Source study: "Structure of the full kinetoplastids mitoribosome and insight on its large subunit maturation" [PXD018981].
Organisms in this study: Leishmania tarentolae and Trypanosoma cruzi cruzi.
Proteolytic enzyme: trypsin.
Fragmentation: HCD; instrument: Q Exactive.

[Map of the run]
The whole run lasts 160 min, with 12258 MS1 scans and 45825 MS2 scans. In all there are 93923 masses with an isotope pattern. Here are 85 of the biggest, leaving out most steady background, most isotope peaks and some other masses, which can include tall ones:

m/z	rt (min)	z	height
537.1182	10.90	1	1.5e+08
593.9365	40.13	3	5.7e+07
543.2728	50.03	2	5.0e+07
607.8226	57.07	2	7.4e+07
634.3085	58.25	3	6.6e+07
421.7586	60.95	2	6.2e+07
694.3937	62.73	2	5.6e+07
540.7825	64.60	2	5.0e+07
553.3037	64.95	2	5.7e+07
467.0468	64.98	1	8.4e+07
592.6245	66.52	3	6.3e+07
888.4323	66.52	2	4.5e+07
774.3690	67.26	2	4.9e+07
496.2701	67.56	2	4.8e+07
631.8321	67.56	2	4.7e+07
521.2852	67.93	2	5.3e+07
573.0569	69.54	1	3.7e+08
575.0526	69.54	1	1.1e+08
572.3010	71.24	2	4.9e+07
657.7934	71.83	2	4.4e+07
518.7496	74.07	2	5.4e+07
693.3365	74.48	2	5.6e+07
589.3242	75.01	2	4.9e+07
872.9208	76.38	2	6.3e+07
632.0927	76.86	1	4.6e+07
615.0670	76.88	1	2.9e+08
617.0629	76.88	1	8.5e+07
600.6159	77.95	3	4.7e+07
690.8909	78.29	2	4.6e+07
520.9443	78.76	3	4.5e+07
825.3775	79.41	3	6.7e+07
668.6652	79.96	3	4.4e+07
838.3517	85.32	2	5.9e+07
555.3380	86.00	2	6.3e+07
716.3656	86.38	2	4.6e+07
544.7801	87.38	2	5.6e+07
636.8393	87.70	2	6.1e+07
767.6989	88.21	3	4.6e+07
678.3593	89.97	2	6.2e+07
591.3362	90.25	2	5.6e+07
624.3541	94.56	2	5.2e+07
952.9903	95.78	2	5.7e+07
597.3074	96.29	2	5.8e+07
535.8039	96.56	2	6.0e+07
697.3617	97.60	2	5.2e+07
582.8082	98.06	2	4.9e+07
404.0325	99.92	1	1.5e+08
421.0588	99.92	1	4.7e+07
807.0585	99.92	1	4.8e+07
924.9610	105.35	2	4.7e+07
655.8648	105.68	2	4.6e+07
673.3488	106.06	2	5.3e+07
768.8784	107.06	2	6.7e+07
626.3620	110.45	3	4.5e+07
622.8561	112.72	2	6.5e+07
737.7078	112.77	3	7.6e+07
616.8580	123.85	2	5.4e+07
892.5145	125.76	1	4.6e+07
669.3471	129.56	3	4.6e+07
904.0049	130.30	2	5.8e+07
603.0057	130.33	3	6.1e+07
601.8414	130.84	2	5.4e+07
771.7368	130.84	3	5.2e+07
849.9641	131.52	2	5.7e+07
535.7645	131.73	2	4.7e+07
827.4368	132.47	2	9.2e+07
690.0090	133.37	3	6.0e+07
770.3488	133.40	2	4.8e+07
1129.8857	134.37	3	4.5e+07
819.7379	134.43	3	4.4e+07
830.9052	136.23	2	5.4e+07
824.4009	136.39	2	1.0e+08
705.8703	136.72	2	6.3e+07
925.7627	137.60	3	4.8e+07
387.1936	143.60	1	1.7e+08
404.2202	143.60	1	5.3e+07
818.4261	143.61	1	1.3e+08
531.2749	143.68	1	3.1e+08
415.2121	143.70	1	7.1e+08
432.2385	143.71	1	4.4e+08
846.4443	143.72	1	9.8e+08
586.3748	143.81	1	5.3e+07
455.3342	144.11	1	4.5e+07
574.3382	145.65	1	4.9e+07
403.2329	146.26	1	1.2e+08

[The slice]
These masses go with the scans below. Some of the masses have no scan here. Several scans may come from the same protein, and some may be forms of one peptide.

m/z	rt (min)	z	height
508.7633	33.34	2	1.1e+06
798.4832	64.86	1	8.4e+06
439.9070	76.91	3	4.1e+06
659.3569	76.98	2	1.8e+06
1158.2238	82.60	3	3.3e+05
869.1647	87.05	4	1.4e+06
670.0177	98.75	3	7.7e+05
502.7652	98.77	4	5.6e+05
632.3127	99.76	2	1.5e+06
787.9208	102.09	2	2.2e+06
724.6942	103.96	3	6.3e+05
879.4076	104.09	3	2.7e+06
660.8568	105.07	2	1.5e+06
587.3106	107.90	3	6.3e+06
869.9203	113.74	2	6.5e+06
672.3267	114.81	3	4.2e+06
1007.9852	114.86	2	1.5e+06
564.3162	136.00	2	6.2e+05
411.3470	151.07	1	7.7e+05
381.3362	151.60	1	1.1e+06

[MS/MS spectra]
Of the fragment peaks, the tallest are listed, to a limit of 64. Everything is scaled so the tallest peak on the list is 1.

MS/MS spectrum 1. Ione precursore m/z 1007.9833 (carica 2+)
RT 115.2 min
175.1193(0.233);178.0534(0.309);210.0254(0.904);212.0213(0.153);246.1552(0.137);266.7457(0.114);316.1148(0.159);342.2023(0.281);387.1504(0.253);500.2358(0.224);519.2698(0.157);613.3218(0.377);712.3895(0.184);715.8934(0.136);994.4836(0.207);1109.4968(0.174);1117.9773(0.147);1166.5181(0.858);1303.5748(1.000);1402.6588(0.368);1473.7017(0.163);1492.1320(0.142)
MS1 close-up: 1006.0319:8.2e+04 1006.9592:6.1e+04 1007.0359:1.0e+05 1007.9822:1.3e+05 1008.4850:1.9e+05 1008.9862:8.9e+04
Best match: LIDAEAVHGDEQAFWSAR [confident, 99%]
Marked peaks:
175.1193	y1
246.1552	y2
519.2698	y4
994.4836	y8
1109.4968	y9
1166.5181	y10
1303.5748	y11
1402.6588	y12
1473.7017	y13
342.2023	b3
613.3218	b6
712.3895	b7
316.1148	internal-DAE
387.1504	internal-DAEA

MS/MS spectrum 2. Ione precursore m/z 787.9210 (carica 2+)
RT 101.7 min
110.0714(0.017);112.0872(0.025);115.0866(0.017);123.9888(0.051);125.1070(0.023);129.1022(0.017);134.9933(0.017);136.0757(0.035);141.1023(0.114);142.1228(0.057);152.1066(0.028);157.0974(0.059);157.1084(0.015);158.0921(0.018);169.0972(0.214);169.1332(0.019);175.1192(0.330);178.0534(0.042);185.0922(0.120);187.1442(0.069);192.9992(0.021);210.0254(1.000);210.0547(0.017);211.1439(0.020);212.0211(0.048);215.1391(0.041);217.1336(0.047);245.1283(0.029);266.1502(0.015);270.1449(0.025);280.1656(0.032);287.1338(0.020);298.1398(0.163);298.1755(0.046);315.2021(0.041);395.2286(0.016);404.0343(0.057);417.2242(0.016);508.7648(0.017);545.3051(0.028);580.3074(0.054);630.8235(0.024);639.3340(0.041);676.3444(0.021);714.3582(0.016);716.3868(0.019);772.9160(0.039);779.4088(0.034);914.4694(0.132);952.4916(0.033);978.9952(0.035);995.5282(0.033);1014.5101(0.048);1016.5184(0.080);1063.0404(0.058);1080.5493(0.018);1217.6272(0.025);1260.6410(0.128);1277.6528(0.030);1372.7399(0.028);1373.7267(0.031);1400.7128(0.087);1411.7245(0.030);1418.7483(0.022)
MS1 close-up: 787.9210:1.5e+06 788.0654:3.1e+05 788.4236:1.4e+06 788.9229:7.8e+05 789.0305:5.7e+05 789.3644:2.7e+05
Best match: SPLPFPAREIYER [probable, 90%]
Marked peaks:
175.1192	y1
580.3074	y4
1277.6528	y10
639.3340	y10++
185.0922	b2
298.1755	b3
395.2286	b4
995.5282	b9
1400.7128	b12
157.1084	y1-H2O
158.0921	y1-NH3
287.1338	y2-NH3
1016.5184	y8-NH3
508.7648	y8-NH3++
1260.6410	y10-NH3
630.8235	y10-NH3++
1372.7399	y11-H2O
1373.7267	y11-NH3
280.1656	b3-H2O
157.0974	a2
779.4088	prec-NH3++
112.0872	immonium R-NH3
136.0757	immonium Y

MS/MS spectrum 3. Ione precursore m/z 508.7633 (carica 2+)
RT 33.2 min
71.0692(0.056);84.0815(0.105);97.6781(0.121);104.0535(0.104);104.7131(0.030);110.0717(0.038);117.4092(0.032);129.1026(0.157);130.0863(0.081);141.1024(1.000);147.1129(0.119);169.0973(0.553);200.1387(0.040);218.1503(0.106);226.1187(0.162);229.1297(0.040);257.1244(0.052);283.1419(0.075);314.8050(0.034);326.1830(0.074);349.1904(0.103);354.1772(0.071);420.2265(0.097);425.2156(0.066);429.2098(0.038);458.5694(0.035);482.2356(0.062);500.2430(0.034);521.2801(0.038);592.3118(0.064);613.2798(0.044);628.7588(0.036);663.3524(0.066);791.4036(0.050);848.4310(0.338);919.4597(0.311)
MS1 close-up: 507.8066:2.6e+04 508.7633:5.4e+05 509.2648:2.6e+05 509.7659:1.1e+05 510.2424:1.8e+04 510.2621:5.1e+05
Best match: PAGGAAATAMAK [confident, 99%]
Marked peaks:
147.1129	y1
218.1503	y2
349.1904	y3
420.2265	y4
521.2801	y5
592.3118	y6
663.3524	y7
791.4036	y9
848.4310	y10
919.4597	y11
169.0973	b2
226.1187	b3
283.1419	b4
354.1772	b5
425.2156	b6
129.1026	y1-H2O
130.0863	y1-NH3
200.1387	y2-H2O
141.1024	a2
326.1830	a5
257.1244	internal-AGGA
84.0815	immonium K-NH3
104.0535	immonium M

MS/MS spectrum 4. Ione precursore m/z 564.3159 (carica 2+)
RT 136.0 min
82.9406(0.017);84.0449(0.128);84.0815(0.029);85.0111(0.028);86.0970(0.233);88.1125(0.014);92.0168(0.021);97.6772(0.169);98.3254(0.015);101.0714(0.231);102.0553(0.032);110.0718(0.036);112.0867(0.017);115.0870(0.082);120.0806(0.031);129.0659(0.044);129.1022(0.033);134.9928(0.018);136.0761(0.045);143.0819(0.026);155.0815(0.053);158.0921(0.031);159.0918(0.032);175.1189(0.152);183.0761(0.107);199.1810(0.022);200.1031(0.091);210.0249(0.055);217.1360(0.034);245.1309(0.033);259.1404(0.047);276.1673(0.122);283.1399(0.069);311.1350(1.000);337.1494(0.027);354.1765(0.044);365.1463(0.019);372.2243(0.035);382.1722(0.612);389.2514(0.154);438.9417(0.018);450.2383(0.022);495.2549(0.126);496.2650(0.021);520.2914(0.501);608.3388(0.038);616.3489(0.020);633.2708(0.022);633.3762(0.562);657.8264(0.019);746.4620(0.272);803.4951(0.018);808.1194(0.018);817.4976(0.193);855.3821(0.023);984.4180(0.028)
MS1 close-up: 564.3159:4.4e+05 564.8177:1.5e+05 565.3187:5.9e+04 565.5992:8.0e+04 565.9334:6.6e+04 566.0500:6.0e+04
Best match: [-17.0265]-QAQALIMLTR [confident, 99%]
Marked peaks:
175.1189	y1
276.1673	y2
389.2514	y3
520.2914	y4
633.3762	y5
746.4620	y6
817.4976	y7
183.0761	b2
311.1350	b3
382.1722	b4
495.2549	b5
608.3388	b6
158.0921	y1-NH3
259.1404	y2-NH3
372.2243	y3-NH3
616.3489	y5-NH3
365.1463	b4-NH3
84.0449	a1
155.0815	a2
283.1399	a3
354.1765	a4
200.1031	internal-AQ
217.1360	internal-IM-CO
245.1309	internal-IM
86.0970	immonium L/I
101.0714	immonium Q
112.0867	immonium R-NH3

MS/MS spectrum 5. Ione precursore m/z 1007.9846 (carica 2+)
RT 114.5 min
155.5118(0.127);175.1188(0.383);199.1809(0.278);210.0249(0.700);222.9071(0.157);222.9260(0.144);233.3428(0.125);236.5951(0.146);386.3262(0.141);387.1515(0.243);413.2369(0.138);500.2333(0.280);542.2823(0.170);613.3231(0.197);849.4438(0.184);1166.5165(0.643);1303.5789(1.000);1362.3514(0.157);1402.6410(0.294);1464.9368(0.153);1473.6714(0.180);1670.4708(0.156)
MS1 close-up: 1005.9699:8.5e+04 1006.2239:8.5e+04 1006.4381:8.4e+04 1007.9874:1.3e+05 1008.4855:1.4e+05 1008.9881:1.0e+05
The same precursor as scan 1. Shared peaks include scan 1's b6, y1, y10, y11, y12 and y13.
Best match: LIDAEAVHGDEQAFWSAR [probable, 90%]
Marked peaks:
175.1188	y1
1166.5165	y10
1303.5789	y11
1402.6410	y12
1473.6714	y13
413.2369	b4
542.2823	b5
613.3231	b6
849.4438	b8
199.1809	a2
387.1515	internal-DAEA

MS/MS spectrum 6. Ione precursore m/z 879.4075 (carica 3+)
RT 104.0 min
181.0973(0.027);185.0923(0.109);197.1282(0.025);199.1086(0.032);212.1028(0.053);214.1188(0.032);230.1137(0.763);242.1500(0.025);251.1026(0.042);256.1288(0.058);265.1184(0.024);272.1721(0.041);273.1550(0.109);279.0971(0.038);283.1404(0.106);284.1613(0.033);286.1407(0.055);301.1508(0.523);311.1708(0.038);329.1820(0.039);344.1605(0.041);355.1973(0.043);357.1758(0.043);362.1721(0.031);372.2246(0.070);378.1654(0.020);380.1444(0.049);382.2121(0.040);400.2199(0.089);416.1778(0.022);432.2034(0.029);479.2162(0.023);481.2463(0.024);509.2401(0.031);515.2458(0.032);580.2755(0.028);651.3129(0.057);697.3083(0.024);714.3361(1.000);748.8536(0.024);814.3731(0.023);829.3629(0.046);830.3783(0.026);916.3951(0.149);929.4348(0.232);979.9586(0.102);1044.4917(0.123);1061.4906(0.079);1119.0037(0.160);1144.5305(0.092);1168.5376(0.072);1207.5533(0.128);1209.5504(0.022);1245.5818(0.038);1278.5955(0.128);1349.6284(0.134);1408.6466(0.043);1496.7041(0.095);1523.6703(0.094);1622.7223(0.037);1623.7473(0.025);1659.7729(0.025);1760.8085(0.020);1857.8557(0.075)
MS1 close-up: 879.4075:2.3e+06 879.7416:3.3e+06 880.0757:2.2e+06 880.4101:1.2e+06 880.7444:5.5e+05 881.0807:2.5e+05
Best match: SAAAVDYTPTYFAAYKSDPGQC[+57.0215]PR [confident, 99%]
Marked peaks:
272.1721	y2
432.2034	y3
714.3361	y6
829.3629	y7
916.3951	y8
1044.4917	y9
1207.5533	y10
1278.5955	y11
1349.6284	y12
1496.7041	y13
748.8536	y13++
1659.7729	y14
830.3783	y14++
1760.8085	y15
1857.8557	y16
929.4348	y16++
979.9586	y17++
1061.4906	y18++
1119.0037	y19++
1168.5376	y20++
230.1137	b3
301.1508	b4
400.2199	b5
515.2458	b6
697.3083	y6-NH3
212.1028	b3-H2O
283.1404	b4-H2O
382.2121	b5-H2O
273.1550	a4
372.2246	a5
181.0973	internal-TP-H2O
199.1086	internal-TP
214.1188	internal-AAA
242.1500	internal-AAV
251.1026	internal-DY-CO
265.1184	internal-YT
279.0971	internal-DY
286.1407	internal-AVD
344.1605	internal-YTP-H2O
357.1758	internal-AAVD
362.1721	internal-YTP
378.1654	internal-VDY
380.1444	internal-DYT
479.2162	internal-VDYT
509.2401	internal-PTYF
580.2755	internal-PTYFA
651.3129	internal-PTYFAA

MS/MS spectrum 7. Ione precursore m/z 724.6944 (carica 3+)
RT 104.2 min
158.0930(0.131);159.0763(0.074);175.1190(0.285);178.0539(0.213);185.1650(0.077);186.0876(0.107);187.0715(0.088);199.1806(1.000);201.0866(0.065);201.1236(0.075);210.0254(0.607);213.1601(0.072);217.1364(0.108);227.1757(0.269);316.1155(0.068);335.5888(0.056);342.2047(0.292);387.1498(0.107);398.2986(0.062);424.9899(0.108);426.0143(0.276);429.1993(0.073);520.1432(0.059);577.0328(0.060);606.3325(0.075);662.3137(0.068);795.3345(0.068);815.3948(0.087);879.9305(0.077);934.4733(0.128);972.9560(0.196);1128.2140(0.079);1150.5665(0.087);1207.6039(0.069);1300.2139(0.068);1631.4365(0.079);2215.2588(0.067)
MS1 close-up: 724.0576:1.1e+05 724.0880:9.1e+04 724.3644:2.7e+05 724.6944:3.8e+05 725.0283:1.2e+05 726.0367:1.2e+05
Best match: LIDAEAVHGDEQAFWSARR picked at isotope +1 [probable, 90%]
Marked peaks:
175.1190	y1
1150.5665	y9
815.3948	y14++
879.9305	y15++
972.9560	y17++
227.1757	b2
342.2047	b3
158.0930	y1-NH3
199.1806	a2
159.0763	internal-SA
187.0715	internal-DA
201.0866	internal-AE
316.1155	internal-DAE
387.1498	internal-DAEA
429.1993	internal-IDAE

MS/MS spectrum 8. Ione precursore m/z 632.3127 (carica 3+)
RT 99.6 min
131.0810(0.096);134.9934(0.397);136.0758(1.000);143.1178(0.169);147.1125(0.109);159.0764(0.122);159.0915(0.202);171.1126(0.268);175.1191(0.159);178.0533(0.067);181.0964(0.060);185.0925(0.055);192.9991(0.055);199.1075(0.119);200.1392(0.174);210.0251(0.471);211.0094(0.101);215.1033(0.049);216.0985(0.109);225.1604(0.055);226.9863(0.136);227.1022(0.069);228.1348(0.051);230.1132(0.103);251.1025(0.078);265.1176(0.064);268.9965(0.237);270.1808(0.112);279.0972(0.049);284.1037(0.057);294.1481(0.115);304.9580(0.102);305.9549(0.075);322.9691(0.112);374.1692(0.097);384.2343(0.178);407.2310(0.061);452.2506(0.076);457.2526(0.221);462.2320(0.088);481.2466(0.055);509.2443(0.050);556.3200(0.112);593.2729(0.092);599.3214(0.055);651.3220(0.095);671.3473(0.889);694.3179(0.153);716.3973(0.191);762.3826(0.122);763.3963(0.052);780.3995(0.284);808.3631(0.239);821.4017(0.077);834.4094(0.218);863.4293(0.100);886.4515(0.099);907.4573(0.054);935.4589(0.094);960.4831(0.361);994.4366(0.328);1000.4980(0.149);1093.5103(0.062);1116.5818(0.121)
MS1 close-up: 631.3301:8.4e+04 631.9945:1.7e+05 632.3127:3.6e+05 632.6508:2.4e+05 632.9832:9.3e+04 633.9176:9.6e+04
Best match: RSAAAVDYTPTYFAAYK [probable, 90%]
Marked peaks:
147.1125	y1
452.2506	y4
599.3214	y5
762.3826	y6
863.4293	y7
960.4831	y8
457.2526	b5
556.3200	b6
671.3473	b7
834.4094	b8
935.4589	b9
907.4573	a9
230.1132	internal-SAA
136.0758	immonium Y
Looks chimeric with: GLVWNTMASER (2+), giving b2 171.1126, y1 175.1191, b3 270.1808, y4 462.2320, y5 593.2729, y6 694.3179, y7 808.3631, y8 994.4366, y9 1093.5103

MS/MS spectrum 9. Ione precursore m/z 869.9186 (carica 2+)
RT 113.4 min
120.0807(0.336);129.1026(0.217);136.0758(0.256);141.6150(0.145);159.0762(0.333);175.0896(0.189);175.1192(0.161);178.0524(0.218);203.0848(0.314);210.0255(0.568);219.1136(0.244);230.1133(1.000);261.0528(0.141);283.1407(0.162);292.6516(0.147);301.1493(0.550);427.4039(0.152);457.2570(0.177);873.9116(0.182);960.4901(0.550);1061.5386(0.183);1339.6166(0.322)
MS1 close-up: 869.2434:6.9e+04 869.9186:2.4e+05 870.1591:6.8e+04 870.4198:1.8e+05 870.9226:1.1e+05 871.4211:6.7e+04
Relative to scan 6, the neutral mass is about 897.38 Da lighter. The peaks in common include that scan's b3 and b4. Shifted by that mass: scan 6's y16 to 960.4901 (y8 here).
Best match: SAAAVDYTPTYFAAYK [probable, 90%]
Marked peaks:
960.4901	y8
1061.5386	y9
1339.6166	y11
159.0762	b2
230.1133	b3
301.1493	b4
129.1026	y1-H2O
283.1407	b4-H2O
219.1136	internal-FA
120.0807	immonium F
136.0758	immonium Y

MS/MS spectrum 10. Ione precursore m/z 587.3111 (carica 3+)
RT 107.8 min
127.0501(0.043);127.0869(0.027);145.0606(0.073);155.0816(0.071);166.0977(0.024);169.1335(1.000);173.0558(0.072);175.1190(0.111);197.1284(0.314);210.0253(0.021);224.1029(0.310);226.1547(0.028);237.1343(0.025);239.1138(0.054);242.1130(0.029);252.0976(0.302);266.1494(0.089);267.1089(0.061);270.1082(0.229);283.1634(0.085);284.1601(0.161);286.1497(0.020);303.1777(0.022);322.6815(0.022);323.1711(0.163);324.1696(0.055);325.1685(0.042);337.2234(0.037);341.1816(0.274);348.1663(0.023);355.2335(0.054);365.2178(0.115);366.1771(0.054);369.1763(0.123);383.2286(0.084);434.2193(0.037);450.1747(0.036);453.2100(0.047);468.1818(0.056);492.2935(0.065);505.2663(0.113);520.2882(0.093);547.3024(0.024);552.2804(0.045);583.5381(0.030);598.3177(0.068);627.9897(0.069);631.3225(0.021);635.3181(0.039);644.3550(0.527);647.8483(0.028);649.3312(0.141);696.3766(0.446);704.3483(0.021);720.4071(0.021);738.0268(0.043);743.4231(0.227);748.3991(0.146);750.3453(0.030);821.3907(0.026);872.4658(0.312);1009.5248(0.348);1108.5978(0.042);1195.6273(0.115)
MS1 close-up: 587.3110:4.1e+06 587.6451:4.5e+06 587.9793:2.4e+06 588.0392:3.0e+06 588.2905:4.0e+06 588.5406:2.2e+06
Best match: no confident match

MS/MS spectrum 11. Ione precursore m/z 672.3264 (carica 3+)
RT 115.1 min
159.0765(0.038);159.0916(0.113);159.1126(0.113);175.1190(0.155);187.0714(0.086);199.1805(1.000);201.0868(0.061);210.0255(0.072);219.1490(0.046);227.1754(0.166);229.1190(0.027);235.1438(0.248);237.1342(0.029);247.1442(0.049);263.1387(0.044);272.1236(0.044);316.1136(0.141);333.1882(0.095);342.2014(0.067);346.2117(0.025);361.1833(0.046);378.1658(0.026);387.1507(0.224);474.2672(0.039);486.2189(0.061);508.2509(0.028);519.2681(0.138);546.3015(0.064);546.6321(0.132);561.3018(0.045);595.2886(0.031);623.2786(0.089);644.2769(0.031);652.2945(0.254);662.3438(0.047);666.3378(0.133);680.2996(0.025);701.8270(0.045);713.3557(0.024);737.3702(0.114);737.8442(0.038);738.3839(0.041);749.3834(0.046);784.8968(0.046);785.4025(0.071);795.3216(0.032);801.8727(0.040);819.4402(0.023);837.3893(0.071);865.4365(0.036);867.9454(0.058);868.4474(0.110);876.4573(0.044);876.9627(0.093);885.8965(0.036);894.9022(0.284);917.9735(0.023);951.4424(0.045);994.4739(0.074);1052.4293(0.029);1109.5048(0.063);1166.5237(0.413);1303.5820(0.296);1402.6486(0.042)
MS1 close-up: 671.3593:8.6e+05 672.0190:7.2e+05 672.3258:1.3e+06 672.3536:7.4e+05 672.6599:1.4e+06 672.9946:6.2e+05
The same neutral mass as scan 5, in a different charge state. The peaks in common include that scan's y1, y10, y11 and y12.
Best match: LIDAEAVHGDEQAFWSAR [confident, 99%]
Marked peaks:
175.1190	y1
333.1882	y3
519.2681	y4
666.3378	y5
737.3702	y6
865.4365	y7
994.4739	y8
1109.5048	y9
1166.5237	y10
1303.5820	y11
652.2945	y11++
1402.6486	y12
701.8270	y12++
801.8727	y14++
837.3893	y15++
894.9022	y16++
951.4424	y17++
227.1754	b2
342.2014	b3
885.8965	y16-H2O++
199.1805	a2
159.0765	internal-SA
187.0714	internal-DA
201.0868	internal-AE
229.1190	internal-ID
237.1342	internal-VH
272.1236	internal-AEA
316.1136	internal-DAE
387.1507	internal-DAEA
159.0916	immonium W
Looks chimeric with: SVWDPAHHNENWVDSYSTSIADR (4+), giving y3 361.1833, y4 474.2672, y5 561.3018, y6 662.3438, y7 749.3834

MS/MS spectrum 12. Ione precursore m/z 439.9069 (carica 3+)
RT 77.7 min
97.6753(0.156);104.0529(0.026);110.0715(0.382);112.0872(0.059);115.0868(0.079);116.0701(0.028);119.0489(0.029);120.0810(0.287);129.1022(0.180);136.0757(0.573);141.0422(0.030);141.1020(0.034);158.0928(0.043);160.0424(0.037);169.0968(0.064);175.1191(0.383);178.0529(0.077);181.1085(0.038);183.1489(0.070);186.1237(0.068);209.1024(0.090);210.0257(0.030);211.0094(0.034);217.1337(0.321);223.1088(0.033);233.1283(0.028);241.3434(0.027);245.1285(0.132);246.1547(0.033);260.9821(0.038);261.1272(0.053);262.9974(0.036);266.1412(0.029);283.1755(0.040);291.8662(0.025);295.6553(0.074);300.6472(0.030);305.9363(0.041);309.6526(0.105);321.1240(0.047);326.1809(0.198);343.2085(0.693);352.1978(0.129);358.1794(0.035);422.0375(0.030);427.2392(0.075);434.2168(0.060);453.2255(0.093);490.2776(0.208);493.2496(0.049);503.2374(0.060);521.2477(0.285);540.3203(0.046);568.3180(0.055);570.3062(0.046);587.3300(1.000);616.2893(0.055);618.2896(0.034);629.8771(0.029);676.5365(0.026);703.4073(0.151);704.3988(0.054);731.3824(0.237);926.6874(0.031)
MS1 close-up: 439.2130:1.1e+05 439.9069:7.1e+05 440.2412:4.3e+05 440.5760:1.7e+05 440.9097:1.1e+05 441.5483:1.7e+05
Best match: YNRSPLPFPAR [confident, 99%]
Marked peaks:
175.1191	y1
246.1547	y2
343.2085	y3
490.2776	y4
587.3300	y5
434.2168	b3
521.2477	b4
261.1272	b4++
309.6526	b5++
731.3824	b6
158.0928	y1-NH3
326.1809	y3-NH3
570.3062	y5-NH3
503.2374	b4-H2O
300.6472	b5-H2O++
493.2496	a4
141.1020	internal-PA-CO
169.0968	internal-PA
217.1337	internal-PF-CO
245.1285	internal-PF
112.0872	immonium R-NH3
120.0810	immonium F
136.0757	immonium Y

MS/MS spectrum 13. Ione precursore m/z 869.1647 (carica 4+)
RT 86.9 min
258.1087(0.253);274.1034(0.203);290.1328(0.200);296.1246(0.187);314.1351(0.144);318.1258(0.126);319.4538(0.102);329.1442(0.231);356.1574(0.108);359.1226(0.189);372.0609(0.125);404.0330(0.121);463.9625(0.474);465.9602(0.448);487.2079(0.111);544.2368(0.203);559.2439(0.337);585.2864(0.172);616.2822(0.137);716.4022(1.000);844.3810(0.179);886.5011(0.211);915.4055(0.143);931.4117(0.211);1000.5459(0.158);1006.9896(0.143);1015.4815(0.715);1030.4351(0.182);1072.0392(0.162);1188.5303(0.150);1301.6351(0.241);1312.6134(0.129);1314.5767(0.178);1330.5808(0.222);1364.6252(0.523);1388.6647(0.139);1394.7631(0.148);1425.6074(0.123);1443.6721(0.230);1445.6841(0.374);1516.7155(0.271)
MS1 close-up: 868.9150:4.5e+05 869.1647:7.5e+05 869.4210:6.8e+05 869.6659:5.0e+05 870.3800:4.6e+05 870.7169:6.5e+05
Best match: AN[+0.9840]GDGKATGASADAAALPSESLAGSGEDNGLPNTEKK picked at isotope +1 [probable, 90%]
Marked peaks:
716.4022	y6
886.5011	y8
1000.5459	y9
1301.6351	y12
1388.6647	y13
1445.6841	y14
1516.7155	y15
1015.4815	y20++
1072.0392	y21++
359.1226	b4
544.2368	b6
844.3810	b10
931.4117	b11
559.2439	b13++
1188.5303	b14
1330.5808	b16
1443.6721	b17
1006.9896	y20-NH3++
258.1087	internal-ADA
274.1034	internal-SAD
296.1246	internal-PSE-H2O
314.1351	internal-PSE
329.1442	internal-ADAA
585.2864	internal-PSESLA

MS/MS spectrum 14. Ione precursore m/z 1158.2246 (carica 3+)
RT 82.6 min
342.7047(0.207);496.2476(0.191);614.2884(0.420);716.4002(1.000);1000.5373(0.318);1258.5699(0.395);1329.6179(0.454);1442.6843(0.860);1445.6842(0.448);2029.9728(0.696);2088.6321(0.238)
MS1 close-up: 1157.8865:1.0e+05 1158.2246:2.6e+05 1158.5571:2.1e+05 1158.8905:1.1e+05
Best match: ANGDGKATGASADAAALPSESLAGSGEDNGLPNTEKK picked at isotope +1 [possible, 60%] or other [possible, 40%]
Marked peaks:
716.4002	y6
1000.5373	y9
1445.6842	y14
2029.9728	y20
614.2884	b7
1258.5699	b15
1329.6179	b16
1442.6843	b17

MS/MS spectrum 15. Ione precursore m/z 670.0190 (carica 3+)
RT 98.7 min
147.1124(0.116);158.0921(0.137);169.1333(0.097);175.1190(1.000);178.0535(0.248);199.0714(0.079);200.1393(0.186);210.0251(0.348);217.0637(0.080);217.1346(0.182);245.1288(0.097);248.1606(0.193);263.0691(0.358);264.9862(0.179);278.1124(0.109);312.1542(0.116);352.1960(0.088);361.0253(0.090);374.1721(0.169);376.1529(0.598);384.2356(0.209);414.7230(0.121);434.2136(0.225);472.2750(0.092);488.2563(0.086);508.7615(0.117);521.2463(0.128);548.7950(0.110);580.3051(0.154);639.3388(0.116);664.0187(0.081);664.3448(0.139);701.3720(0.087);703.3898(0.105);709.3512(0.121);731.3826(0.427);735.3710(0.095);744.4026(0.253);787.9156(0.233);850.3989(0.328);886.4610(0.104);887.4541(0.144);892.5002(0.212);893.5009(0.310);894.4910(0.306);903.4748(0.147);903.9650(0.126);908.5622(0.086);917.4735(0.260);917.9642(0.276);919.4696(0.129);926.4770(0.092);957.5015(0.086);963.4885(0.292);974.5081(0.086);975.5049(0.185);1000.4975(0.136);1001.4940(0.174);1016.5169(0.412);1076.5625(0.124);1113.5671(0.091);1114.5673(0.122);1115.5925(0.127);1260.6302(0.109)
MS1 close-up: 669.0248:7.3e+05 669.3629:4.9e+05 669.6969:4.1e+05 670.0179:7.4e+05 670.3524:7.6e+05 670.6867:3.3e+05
Compared with scan 2, the neutral mass is about 433.21 Da heavier. Shared peaks include scan 2's y1, y4 and y10++. Shifted by that mass: scan 2's b3 to 731.3826 (b6 here).
Best match: YNRSPLPFPAREIYER [confident, 99%]
Marked peaks:
175.1190	y1
580.3051	y4
709.3512	y5
639.3388	y10++
744.4026	y12++
787.9156	y13++
278.1124	b2
434.2136	b3
521.2463	b4
731.3826	b6
414.7230	b7++
975.5049	b8
488.2563	b8++
917.4735	b15++
158.0921	y1-NH3
919.4696	y7-NH3
1016.5169	y8-NH3
508.7615	y8-NH3++
1260.6302	y10-NH3
957.5015	b8-H2O
703.3898	a6
664.0187	prec-H2O+++
664.3448	prec-NH3+++
Looks chimeric with: NLRPGYGQNLPEFIMKK (3+), giving y1 147.1124, b3 384.2356, b6 701.3720, y7 892.5002, b9 1000.4975

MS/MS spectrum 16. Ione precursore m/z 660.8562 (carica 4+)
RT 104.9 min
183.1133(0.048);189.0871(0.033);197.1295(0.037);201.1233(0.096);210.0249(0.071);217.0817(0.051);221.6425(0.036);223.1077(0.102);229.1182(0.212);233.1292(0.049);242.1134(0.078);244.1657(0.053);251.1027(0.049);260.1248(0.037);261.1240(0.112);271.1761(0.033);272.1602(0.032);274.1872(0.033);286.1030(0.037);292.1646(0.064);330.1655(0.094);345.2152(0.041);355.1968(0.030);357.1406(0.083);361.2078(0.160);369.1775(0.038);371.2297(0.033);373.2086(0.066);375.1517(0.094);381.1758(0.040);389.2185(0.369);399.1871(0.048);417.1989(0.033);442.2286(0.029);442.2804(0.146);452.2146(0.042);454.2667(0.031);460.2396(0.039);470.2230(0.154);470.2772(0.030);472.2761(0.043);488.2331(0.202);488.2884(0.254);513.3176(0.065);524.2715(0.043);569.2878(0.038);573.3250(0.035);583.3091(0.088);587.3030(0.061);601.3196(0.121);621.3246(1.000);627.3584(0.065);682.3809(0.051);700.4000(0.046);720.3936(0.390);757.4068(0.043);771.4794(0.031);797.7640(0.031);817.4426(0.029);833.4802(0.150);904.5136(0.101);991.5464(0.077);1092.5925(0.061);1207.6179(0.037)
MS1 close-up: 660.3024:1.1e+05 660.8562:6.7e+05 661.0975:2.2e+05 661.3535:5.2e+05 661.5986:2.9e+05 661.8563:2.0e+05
Best match: unknown

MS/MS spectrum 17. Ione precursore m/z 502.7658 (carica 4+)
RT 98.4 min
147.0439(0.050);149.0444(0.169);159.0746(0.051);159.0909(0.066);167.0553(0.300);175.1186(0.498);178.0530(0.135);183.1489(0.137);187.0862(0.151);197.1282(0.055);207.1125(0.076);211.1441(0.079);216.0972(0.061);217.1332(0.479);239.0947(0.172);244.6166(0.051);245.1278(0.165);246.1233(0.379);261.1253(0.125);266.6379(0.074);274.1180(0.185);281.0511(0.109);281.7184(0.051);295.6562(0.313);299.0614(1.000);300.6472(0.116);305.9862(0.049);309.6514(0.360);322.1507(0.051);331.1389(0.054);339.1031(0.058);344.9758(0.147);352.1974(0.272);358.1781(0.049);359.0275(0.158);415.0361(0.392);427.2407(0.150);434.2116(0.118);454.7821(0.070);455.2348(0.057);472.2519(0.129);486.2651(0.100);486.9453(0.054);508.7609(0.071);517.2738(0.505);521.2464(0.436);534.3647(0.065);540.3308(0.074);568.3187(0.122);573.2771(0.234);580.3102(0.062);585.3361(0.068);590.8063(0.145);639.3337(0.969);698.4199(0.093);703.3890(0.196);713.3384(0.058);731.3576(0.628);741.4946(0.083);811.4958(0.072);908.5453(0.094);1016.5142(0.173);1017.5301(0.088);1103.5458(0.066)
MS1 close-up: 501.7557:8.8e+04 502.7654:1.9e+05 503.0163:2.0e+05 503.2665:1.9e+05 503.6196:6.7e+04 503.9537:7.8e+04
The same neutral mass as scan 15, in a different charge state and at about the same time. The peaks in common include that scan's b3, b4, y1, y4 and y10++.
Best match: YNRSPLPFPAREIYER [confident, 99%]
Marked peaks:
175.1186	y1
580.3102	y4
517.2738	y8++
590.8063	y9++
639.3337	y10++
434.2116	b3
521.2464	b4
261.1253	b4++
309.6514	b5++
1016.5142	y8-NH3
508.7609	y8-NH3++
300.6472	b5-H2O++
455.2348	internal-NRSP

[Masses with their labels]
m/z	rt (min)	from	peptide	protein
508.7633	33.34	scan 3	PAGGAAATAMAK	Uncharacterized protein (A0A640KB24)
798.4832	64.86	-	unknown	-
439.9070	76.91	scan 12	YNRSPLPFPAR	Uncharacterized protein (A0A640KGL0)
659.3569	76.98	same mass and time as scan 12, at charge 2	YNRSPLPFPAR	Uncharacterized protein (A0A640KGL0)
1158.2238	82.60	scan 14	ANGDGKATGASADAAALPSESLAGSGEDNGLPNTEKK picked at isotope +1 (uncertain)	Uncharacterized protein (A0A640KB24), if the peptide is right
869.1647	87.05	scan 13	AN[+0.9840]GDGKATGASADAAALPSESLAGSGEDNGLPNTEKK picked at isotope +1	Uncharacterized protein (A0A640KB24)
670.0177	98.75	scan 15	YNRSPLPFPAREIYER	Uncharacterized protein (A0A640KGL0)
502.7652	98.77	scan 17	YNRSPLPFPAREIYER	Uncharacterized protein (A0A640KGL0)
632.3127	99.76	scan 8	RSAAAVDYTPTYFAAYK	Uncharacterized protein (A0A640KB24)
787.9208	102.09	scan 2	SPLPFPAREIYER	Uncharacterized protein (A0A640KGL0)
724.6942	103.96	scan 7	LIDAEAVHGDEQAFWSARR picked at isotope +1	Uncharacterized protein (A0A640KB24)
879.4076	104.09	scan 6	SAAAVDYTPTYFAAYKSDPGQC[+57.0215]PR	Uncharacterized protein (A0A640KB24)
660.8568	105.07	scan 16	unknown	-
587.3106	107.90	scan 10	unknown	-
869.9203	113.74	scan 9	SAAAVDYTPTYFAAYK	Uncharacterized protein (A0A640KB24)
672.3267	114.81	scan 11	LIDAEAVHGDEQAFWSAR	Uncharacterized protein (A0A640KB24)
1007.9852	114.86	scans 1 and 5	LIDAEAVHGDEQAFWSAR	Uncharacterized protein (A0A640KB24)
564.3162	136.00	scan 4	[-17.0265]-QAQALIMLTR	Uncharacterized protein (A0A640KB24)
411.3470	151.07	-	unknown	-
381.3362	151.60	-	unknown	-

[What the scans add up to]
- Scans 1, 3, 4, 5, 6, 7, 8, 9, 11 and 13: 8 peptides of Uncharacterized protein (LtaPh_0807300, A0A640KB24). These scans cover residues 33-44, 72-115, 133-142 and 199-235 of its 235 residues. Scan 14 may belong here too.
- Scans 2, 12, 15 and 17: 3 peptides of Uncharacterized protein (LtaPh_2211700, A0A640KGL0). These scans cover residues 146-161 of its 163 residues.